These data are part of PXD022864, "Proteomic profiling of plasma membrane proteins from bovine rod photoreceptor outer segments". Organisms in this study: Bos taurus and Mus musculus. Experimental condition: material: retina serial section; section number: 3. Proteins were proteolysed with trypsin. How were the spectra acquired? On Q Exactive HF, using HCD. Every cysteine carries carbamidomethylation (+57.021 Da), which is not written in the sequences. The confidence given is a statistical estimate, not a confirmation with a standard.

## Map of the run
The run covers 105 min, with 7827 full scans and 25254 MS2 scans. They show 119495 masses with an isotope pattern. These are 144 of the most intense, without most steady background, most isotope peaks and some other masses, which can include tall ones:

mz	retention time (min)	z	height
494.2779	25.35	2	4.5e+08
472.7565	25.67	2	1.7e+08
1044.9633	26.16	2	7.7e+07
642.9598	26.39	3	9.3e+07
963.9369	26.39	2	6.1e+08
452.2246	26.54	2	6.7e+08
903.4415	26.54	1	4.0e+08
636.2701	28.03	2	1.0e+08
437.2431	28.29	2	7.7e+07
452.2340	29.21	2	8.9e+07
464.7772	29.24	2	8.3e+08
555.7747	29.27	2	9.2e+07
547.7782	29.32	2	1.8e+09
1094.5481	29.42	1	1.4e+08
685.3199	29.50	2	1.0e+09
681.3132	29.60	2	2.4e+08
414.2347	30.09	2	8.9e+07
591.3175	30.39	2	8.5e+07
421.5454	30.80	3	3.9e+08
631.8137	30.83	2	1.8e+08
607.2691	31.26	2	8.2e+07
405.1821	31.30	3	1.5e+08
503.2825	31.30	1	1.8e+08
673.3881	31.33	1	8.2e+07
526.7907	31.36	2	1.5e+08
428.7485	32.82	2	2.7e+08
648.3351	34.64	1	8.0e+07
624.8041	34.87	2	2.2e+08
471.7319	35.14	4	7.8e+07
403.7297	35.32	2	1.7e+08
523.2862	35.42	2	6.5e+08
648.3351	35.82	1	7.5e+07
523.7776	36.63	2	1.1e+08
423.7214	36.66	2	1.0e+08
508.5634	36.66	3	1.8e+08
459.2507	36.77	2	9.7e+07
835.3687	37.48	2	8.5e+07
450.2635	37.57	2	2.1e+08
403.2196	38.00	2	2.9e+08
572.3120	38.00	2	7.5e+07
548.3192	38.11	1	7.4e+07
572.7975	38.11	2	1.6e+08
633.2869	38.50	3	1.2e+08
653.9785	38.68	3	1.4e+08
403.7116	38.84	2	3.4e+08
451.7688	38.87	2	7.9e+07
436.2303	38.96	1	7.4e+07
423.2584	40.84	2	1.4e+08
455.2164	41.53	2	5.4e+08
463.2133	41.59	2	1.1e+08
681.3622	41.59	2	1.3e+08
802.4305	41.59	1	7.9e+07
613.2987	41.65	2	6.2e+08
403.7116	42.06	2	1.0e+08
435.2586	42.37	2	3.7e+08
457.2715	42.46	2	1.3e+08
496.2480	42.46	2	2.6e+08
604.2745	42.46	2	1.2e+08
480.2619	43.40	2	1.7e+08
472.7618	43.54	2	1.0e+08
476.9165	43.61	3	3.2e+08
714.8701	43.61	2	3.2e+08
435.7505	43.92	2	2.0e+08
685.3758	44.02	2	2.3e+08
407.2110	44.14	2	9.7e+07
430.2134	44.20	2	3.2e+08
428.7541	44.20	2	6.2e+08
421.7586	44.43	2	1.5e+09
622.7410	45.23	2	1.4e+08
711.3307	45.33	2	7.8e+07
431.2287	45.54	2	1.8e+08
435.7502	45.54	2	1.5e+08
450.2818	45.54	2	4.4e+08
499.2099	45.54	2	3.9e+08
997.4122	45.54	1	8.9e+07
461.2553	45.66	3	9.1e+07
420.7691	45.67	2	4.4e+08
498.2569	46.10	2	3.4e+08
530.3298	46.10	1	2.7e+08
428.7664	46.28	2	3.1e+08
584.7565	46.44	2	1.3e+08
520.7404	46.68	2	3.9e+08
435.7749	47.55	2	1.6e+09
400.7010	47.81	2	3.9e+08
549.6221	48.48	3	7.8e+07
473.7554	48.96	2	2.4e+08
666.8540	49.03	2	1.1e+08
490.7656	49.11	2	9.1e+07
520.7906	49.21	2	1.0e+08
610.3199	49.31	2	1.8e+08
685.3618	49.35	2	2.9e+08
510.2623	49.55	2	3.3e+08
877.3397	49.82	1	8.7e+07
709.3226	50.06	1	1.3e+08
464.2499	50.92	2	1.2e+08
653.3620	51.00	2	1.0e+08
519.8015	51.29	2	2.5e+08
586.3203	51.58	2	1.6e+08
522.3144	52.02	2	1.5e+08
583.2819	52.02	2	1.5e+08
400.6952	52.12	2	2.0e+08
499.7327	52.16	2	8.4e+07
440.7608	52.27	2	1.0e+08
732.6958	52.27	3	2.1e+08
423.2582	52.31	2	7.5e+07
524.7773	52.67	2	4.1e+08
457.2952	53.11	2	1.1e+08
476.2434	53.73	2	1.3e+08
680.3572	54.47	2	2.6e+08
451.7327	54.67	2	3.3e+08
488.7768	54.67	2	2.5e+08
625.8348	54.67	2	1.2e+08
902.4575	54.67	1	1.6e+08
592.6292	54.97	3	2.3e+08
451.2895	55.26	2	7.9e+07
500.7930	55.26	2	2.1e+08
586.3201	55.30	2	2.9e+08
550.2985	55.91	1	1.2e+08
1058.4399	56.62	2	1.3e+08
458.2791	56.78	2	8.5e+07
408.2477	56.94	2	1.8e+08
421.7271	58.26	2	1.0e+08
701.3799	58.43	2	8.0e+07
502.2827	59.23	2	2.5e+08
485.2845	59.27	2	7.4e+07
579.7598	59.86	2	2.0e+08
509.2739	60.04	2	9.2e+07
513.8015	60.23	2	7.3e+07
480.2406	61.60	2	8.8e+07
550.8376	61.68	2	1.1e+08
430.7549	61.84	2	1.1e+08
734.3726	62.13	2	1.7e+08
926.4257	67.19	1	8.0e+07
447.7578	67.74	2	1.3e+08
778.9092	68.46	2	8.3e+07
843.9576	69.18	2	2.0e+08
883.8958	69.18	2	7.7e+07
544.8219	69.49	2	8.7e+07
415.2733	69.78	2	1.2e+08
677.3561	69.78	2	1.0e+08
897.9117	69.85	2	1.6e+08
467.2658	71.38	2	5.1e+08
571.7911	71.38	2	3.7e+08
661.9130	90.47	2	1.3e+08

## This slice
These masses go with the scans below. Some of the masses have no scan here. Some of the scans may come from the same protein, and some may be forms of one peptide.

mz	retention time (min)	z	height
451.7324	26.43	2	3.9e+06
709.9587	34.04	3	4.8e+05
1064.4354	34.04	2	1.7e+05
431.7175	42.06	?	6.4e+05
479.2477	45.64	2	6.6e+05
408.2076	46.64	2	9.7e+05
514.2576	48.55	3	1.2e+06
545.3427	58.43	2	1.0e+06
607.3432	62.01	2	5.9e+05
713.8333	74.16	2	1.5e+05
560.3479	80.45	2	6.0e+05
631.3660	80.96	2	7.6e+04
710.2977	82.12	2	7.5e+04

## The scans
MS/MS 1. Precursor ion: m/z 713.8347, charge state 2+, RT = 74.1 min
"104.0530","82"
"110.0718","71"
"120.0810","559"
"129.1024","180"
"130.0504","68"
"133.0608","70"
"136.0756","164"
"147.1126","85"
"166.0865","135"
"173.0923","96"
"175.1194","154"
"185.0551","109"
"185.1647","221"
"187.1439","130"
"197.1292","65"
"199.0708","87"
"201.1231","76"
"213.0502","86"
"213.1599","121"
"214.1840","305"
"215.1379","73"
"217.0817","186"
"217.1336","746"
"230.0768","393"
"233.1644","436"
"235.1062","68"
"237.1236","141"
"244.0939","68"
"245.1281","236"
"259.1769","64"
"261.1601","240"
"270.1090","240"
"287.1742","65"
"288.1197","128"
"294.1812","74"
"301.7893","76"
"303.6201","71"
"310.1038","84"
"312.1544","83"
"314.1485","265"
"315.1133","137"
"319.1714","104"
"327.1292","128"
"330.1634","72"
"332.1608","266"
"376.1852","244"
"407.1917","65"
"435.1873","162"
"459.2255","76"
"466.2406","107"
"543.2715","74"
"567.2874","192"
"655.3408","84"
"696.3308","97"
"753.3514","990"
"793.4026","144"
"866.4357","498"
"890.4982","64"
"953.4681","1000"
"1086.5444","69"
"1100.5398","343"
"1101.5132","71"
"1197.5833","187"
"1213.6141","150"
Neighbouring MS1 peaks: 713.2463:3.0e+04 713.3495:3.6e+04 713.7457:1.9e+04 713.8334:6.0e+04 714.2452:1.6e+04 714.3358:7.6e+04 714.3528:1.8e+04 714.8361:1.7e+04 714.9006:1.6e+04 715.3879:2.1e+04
Candidates:
1. DNPFSLGETFGSR (0.99)
From: ADP-ribosylation factor GTPase-activating protein 2 (Arfgap2, Q99K28)
Ions assigned:
120.0810: Imm-F
175.1194: y1
201.1231: internal-SL
213.0502: b2-NH3
217.1336: internal-PF-CO
230.0768: b2
235.1062: internal-FS
245.1281: internal-PF
270.1090: internal-GET-H2O
288.1197: internal-GET
310.1038: b3-NH3
314.1485: internal-PFS-H2O
319.1714: y3
327.1292: b3
332.1608: internal-PFS
435.1873: internal-GETF
466.2406: y4
567.2874: y5
696.3308: y6
753.3514: y7
866.4357: y8
953.4681: y9
1100.5398: y10
1197.5833: y11

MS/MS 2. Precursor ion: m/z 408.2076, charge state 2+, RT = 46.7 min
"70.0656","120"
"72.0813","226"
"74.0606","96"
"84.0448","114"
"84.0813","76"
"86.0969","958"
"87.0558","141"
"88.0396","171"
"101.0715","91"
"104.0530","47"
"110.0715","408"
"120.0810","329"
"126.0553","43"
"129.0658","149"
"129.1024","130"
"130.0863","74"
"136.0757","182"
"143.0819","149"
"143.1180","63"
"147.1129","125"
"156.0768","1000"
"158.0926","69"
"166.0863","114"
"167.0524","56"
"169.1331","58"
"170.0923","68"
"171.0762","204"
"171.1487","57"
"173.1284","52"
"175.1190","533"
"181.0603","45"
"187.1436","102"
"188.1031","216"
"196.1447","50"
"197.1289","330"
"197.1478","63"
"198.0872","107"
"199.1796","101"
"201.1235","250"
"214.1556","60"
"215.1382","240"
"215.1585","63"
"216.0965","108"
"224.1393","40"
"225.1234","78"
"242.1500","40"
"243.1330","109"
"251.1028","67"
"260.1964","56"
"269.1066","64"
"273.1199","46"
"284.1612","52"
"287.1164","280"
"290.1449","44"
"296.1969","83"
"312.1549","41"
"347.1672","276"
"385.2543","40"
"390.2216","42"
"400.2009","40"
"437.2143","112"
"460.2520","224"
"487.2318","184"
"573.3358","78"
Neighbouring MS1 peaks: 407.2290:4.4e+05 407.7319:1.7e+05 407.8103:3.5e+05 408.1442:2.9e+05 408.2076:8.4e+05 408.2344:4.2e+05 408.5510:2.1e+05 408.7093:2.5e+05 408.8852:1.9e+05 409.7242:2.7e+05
Candidates:
1. NTLSLMH (0.95)
From: Glutaminase kidney isoform, mitochondrial (Gls, D3Z7P3) (or a close relative)
Ions assigned:
74.0606: Imm-T
86.0969: Imm-L/I
87.0558: a1
104.0530: Imm-M
110.0715: Imm-H
156.0768: y1
188.1031: a2
198.0872: b2-H2O
216.0965: b2
269.1066: y2-H2O
287.1164: y2
312.1549: b3-NH3
400.2009: y3
487.2318: y4

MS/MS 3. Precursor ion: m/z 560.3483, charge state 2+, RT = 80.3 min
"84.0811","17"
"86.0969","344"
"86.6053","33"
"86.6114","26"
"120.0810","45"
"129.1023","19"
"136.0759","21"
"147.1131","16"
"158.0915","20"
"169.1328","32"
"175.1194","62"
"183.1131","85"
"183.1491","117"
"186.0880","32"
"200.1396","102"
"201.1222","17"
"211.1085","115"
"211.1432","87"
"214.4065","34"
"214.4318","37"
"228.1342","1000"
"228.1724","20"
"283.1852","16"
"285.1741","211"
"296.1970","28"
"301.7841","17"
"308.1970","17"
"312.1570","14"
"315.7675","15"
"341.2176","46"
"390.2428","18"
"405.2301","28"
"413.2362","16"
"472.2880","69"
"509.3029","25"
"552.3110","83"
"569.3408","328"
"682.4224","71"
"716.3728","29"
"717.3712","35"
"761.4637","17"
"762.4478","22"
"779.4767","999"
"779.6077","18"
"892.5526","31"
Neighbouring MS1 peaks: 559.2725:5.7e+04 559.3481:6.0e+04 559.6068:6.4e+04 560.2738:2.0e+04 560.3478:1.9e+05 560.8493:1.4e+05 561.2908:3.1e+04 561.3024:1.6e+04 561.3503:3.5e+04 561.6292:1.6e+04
Candidates:
1. LNIPLPPISR (0.99)
From: Dol-P-Glc:Glc(2)Man(9)GlcNAc(2)-PP-Dol alpha-1,2-glucosyltransferase (Alg10b, Q3UGP8)
Ions assigned:
86.0969: Imm-L/I
158.0915: y1-NH3
175.1194: y1
183.1131: internal-IS-H2O
183.1491: internal-IP-CO
200.1396: a2
201.1222: internal-IS
211.1085: b2-NH3
211.1432: internal-IP
228.1342: b2
285.1741: y5++
308.1970: internal-PLP
341.2176: b3
390.2428: y7++
472.2880: y4
552.3110: y5-NH3
569.3408: y5
682.4224: y6
761.4637: y7-H2O
762.4478: y7-NH3
779.4767: y7

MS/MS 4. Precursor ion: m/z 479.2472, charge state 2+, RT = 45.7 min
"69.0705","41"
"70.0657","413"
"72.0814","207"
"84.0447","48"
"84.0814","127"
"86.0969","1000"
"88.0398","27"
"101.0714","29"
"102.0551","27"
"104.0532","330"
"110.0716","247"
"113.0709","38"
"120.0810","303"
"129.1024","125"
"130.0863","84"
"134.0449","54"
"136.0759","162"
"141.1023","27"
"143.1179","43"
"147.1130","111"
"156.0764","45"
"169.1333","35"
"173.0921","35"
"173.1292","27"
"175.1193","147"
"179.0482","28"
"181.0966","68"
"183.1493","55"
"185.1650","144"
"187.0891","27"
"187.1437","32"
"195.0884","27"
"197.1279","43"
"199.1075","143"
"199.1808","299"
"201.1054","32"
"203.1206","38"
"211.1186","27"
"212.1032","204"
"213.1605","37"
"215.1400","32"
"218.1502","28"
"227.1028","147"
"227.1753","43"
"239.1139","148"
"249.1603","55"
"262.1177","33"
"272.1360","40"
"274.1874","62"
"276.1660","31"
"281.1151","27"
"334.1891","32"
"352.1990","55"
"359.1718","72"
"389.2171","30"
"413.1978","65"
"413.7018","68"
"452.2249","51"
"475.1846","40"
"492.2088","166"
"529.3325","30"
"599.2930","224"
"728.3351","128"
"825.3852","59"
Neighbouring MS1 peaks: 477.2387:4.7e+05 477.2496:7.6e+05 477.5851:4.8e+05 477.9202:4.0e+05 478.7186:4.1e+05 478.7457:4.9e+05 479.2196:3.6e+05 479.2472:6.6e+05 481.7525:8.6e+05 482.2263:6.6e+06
Candidates: unidentified

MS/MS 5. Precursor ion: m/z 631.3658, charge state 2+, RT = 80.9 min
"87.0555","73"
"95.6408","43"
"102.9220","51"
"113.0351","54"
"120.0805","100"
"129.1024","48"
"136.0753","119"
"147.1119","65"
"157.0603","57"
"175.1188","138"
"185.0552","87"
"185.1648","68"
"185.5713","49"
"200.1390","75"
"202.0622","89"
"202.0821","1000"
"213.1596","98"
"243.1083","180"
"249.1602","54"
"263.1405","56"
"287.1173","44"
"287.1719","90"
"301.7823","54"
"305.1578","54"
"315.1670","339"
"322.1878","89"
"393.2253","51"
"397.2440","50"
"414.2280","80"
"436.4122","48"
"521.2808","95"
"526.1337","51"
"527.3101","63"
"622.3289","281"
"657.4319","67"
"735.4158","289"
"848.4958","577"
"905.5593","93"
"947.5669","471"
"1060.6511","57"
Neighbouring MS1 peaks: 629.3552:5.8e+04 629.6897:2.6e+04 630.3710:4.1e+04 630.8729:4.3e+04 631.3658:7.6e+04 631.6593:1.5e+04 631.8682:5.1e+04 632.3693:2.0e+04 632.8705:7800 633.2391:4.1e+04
Candidates:
1. SNIVLLTQAFR (0.99)
From: Glutaminase kidney isoform, mitochondrial (Gls, D3Z7P3) (or a close relative)
Ions assigned:
87.0555: Imm-N
120.0805: Imm-F
175.1188: y1
185.0552: b2-NH3
185.1648: internal-IV-CO
202.0821: b2
213.1596: internal-IV
287.1719: a3
305.1578: y2-NH3
315.1670: b3
322.1878: y2
393.2253: y3
414.2280: b4
521.2808: y4
527.3101: b5
622.3289: y5
735.4158: y6
848.4958: y7
947.5669: y8
1060.6511: y9

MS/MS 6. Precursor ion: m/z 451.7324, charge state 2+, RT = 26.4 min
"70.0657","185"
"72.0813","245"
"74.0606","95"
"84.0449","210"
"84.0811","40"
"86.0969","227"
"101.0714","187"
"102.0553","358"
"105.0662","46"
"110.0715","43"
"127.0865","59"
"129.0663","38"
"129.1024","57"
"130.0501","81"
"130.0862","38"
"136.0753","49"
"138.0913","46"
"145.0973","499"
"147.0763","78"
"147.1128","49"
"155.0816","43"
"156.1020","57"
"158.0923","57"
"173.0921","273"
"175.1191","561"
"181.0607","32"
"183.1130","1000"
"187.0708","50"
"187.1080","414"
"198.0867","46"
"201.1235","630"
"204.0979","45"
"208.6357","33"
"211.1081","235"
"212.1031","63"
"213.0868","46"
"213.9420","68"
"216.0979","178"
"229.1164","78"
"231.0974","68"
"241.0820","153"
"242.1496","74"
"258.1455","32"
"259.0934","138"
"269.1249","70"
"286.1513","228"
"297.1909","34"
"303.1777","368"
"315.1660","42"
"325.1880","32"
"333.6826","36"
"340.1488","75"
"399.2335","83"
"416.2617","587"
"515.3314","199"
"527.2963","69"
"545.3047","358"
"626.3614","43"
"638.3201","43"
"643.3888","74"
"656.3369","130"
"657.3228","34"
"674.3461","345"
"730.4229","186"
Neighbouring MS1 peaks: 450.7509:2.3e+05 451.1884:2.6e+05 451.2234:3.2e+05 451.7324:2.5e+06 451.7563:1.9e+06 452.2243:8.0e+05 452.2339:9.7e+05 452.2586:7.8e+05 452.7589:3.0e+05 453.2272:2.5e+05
Candidates:
1. EVEELQR (0.98)
From: Regulator of microtubule dynamics protein 3 (Rmdn3, Q3UJU9)
Ions assigned:
72.0813: Imm-V
84.0449: Imm-E-H2O
86.0969: Imm-L/I
101.0714: Imm-Q
102.0553: a1
158.0923: y1-NH3
175.1191: y1
201.1235: a2
211.1081: b2-H2O
229.1164: b2
231.0974: internal-EE-CO
241.0820: internal-EE-H2O
242.1496: internal-LQ
259.0934: internal-EE
286.1513: y2-NH3
303.1777: y2
340.1488: b3-H2O
399.2335: y3-NH3
416.2617: y3
527.2963: y4-H2O
545.3047: y4
656.3369: y5-H2O
657.3228: y5-NH3
674.3461: y5

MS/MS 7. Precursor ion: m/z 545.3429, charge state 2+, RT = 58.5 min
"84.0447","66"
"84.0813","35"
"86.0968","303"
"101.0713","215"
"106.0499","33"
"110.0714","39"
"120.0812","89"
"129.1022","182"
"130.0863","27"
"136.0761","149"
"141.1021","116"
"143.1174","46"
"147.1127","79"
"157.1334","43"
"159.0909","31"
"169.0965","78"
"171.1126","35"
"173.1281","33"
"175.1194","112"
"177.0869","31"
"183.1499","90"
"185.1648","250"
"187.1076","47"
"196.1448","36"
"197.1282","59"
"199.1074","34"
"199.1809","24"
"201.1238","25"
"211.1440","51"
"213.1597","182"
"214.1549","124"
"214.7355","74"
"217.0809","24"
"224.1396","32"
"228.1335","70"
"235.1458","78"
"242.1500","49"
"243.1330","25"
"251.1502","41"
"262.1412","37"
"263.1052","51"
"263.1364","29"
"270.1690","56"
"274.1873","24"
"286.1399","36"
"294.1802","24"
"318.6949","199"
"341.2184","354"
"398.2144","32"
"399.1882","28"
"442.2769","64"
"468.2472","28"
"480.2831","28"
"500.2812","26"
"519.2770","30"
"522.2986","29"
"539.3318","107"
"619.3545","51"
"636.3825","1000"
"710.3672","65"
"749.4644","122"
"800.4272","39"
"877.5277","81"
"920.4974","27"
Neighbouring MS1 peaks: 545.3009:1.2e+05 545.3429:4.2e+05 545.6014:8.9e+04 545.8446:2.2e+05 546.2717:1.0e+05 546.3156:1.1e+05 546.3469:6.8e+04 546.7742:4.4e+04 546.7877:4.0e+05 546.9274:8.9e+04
Candidates:
1. LVQLPPPAVR (0.99)
From: Protein-L-isoaspartate O-methyltransferase domain-containing protein 2 (Pcmtd2, Q8BHD8)
Ions assigned:
84.0447: Imm-Q-NH3
86.0968: Imm-L/I
101.0713: Imm-Q
141.1021: internal-PA-CO
143.1174: internal-AV-CO
169.0965: internal-PA
171.1126: internal-AV
175.1194: y1
183.1499: internal-LP-CO
185.1648: a2
211.1440: internal-LP
213.1597: b2
214.1549: internal-QL-CO
228.1335: internal-VQ
242.1500: internal-QL
270.1690: y5++
274.1873: y2
318.6949: y6++
341.2184: b3
442.2769: y4
480.2831: y9-NH3++
522.2986: y5-NH3
539.3318: y5
619.3545: y6-NH3
636.3825: y6
749.4644: y7
877.5277: y8

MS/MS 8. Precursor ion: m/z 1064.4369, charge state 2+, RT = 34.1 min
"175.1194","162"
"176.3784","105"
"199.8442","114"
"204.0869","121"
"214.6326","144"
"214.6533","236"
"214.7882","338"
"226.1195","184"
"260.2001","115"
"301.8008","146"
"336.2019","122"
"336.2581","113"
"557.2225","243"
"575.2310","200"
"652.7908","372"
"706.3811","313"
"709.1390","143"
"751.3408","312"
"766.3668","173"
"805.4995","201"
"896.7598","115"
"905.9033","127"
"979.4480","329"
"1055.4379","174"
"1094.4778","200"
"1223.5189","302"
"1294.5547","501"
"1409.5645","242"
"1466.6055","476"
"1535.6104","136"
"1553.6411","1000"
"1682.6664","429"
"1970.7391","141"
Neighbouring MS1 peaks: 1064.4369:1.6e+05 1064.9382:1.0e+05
Candidates:
1. DSDKESGDAEDEVSCETVR (0.99)
From: Regulator of microtubule dynamics protein 3 (Rmdn3, Q3UJU9)
Ions assigned:
175.1194: y1
557.2225: b5-H2O
575.2310: b5
751.3408: y6
905.9033: y16++
979.4480: y8
1055.4379: p-H2O++
1094.4778: y9
1223.5189: y10
1294.5547: y11
1466.6055: y13
1535.6104: y14-H2O
1553.6411: y14
1682.6664: y15

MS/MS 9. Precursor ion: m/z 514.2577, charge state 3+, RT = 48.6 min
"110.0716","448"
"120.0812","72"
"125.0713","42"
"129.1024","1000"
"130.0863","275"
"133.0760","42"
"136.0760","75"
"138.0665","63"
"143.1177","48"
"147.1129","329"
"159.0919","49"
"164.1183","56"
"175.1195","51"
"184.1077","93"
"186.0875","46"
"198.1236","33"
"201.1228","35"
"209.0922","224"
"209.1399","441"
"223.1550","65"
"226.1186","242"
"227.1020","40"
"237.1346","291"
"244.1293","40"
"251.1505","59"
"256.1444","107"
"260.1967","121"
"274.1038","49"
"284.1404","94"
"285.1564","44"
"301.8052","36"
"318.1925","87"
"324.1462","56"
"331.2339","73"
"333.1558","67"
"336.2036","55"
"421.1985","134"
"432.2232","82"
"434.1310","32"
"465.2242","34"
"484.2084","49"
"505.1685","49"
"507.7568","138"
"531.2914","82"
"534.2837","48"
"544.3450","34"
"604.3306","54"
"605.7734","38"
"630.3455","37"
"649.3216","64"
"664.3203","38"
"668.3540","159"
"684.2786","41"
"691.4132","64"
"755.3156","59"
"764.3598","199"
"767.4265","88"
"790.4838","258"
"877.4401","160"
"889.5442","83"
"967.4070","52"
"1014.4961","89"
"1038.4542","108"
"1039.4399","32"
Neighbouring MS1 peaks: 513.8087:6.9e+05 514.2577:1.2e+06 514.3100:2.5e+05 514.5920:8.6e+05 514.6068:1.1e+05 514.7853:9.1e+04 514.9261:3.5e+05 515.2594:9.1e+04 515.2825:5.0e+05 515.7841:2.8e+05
Candidates:
1. DKPWHICASDAIK (0.99)
From: ADP-ribosylation factor-like protein 6 (Arl6, O88848)
Ions assigned:
110.0716: Imm-H
129.1024: y1-H2O
130.0863: y1-NH3
147.1129: y1
159.0919: Imm-W
226.1186: b2-H2O
227.1020: b2-NH3
244.1293: b2
260.1967: y2
274.1038: internal-ASD
331.2339: y3
421.1985: internal-PWH
434.1310: internal-CASD
507.7568: y9++
534.2837: internal-PWHI
604.3306: y6
605.7734: b10++
649.3216: y11++
664.3203: b5
764.3598: y7
877.4401: y8
1014.4961: y9
Another precursor seems to contribute: HVVFGQVIK, charge 2, m/z 513.81; its peaks: b2 237.1346, b3 336.2036, y5 544.3450, b6 668.3540, y6 691.4132, y7 790.4838

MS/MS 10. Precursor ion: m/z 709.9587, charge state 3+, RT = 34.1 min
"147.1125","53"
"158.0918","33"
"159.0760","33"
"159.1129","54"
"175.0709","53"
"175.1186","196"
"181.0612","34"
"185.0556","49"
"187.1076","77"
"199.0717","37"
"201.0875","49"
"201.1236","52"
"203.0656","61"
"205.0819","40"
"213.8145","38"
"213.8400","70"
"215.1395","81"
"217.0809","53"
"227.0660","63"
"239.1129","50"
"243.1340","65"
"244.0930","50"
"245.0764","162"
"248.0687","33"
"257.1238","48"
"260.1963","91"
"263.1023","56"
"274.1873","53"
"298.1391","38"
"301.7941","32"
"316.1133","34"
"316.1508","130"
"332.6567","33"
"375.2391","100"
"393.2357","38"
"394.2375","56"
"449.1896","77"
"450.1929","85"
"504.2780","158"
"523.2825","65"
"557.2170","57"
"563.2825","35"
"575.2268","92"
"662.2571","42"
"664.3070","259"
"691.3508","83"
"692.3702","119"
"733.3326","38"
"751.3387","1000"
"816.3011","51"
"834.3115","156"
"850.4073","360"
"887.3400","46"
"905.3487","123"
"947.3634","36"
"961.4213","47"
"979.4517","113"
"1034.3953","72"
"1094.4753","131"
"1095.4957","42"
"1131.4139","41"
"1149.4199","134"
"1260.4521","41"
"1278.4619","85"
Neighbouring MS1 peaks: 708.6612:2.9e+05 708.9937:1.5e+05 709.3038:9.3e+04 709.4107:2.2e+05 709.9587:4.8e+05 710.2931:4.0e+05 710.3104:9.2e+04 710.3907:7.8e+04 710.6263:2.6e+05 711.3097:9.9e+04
The same neutral mass as scan 8, at another charge and at about the same time. Recurring here: scan 8's b5, y1, y6, y8 and y9.
Candidates:
1. DSDKESGDAEDEVSCETVR (0.99)
From: Regulator of microtubule dynamics protein 3 (Rmdn3, Q3UJU9)
Ions assigned:
158.0918: y1-NH3
159.1129: internal-VS-CO
175.0709: a2
175.1186: y1
185.0556: b2-H2O
187.1076: internal-VS
199.0717: internal-ES-H2O
201.0875: internal-AE
201.1236: internal-TV
203.0656: b2
217.0809: internal-ES
227.0660: internal-ED-H2O
244.0930: internal-GDA
245.0764: internal-ED
248.0687: internal-SC
274.1873: y2
298.1391: internal-EVS-H2O
316.1133: internal-DAE
316.1508: internal-EVS
332.6567: y5++
375.2391: y3
504.2780: y4
557.2170: b5-H2O
575.2268: b5
662.2571: b6
664.3070: y5
733.3326: y6-H2O
751.3387: y6
816.3011: b8-H2O
834.3115: b8
850.4073: y7
887.3400: b9-H2O
905.3487: b9
979.4517: y8
1034.3953: b10
1094.4753: y9
1131.4139: b11-H2O
1149.4199: b11
1260.4521: b12-H2O
1278.4619: b12

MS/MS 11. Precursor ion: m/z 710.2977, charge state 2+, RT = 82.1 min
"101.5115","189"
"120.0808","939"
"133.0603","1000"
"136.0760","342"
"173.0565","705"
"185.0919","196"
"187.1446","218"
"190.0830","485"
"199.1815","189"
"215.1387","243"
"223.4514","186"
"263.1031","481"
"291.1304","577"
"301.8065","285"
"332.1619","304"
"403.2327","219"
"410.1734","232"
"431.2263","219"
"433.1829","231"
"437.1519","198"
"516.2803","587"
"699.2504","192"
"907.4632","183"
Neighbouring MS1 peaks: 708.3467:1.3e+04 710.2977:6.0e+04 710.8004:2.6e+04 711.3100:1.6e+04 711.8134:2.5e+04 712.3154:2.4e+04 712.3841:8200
Candidates:
1. FDFCEPSFVTGN (0.99)
From: Protein-L-isoaspartate O-methyltransferase domain-containing protein 2 (Pcmtd2, Q8BHD8)
Ions assigned:
120.0808: Imm-F
133.0603: y1
173.0565: y2-NH3
185.0919: internal-PS
190.0830: y2
263.1031: b2
291.1304: y3
332.1619: internal-PSF
410.1734: b3
437.1519: internal-FCE
699.2504: b5

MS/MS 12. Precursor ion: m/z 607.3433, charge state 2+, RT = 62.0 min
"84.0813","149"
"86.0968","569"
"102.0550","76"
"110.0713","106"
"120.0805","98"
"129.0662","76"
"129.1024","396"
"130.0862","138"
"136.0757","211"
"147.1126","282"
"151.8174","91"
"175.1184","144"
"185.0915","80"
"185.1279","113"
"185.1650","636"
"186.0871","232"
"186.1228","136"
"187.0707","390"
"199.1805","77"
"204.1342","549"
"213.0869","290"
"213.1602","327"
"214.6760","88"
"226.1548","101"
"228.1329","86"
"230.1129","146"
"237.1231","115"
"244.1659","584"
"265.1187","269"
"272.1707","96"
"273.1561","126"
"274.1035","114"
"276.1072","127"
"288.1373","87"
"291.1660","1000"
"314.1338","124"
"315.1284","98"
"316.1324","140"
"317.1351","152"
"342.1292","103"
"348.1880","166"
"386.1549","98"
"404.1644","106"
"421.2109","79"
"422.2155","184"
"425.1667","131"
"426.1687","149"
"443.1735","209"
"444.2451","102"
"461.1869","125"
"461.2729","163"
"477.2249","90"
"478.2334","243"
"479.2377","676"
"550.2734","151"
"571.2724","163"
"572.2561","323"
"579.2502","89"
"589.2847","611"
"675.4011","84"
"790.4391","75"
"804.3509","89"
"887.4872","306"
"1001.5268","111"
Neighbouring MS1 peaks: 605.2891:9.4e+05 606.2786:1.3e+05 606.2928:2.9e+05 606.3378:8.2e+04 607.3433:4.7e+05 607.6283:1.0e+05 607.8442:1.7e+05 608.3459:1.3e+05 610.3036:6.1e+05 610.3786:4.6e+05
Candidates:
1. VINPDTIISGGK (0.98)
From: Isoleucine--tRNA ligase, mitochondrial (Iars2, Q8BIJ6)
Ions assigned:
84.0813: Imm-K-NH3
86.0968: Imm-L/I
129.1024: y1-H2O
130.0862: y1-NH3
147.1126: y1
185.1650: a2
186.1228: y2-H2O
204.1342: y2
213.1602: b2
314.1338: internal-PDT
348.1880: y4
444.2451: y9++
461.2729: y5
675.4011: y7
790.4391: y8
887.4872: y9
1001.5268: y10

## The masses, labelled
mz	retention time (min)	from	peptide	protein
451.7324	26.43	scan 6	EVEELQR	Rmdn3
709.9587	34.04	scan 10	DSDKESGDAEDEVSCETVR	Rmdn3
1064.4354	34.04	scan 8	DSDKESGDAEDEVSCETVR	Rmdn3
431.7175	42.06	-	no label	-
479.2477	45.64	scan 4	no label	-
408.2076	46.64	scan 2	NTLSLMH	Gls (or a close relative)
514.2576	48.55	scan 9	DKPWHICASDAIK	Arl6
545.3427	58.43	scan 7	LVQLPPPAVR	Pcmtd2
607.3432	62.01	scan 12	VINPDTIISGGK	Iars2
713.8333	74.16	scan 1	DNPFSLGETFGSR	Arfgap2
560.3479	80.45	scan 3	LNIPLPPISR	Alg10b
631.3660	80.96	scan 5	SNIVLLTQAFR	Gls (or a close relative)
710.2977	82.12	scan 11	FDFCEPSFVTGN	Pcmtd2

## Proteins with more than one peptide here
- Scans 2 and 5: 2 peptides of Glutaminase kidney isoform, mitochondrial (Gls, D3Z7P3). These scans cover residues 211-221 and 460-466 of its 674 residues. Each could also come from a close relative.
- Scans 6, 8 and 10: 2 peptides of Regulator of microtubule dynamics protein 3 (Rmdn3, Q3UJU9). These scans cover residues 107-113 and 188-206 of its 470 residues.
- Scans 7 and 11: 2 peptides of Protein-L-isoaspartate O-methyltransferase domain-containing protein 2 (Pcmtd2, Q8BHD8). These scans cover residues 138-149 and 232-241 of its 359 residues.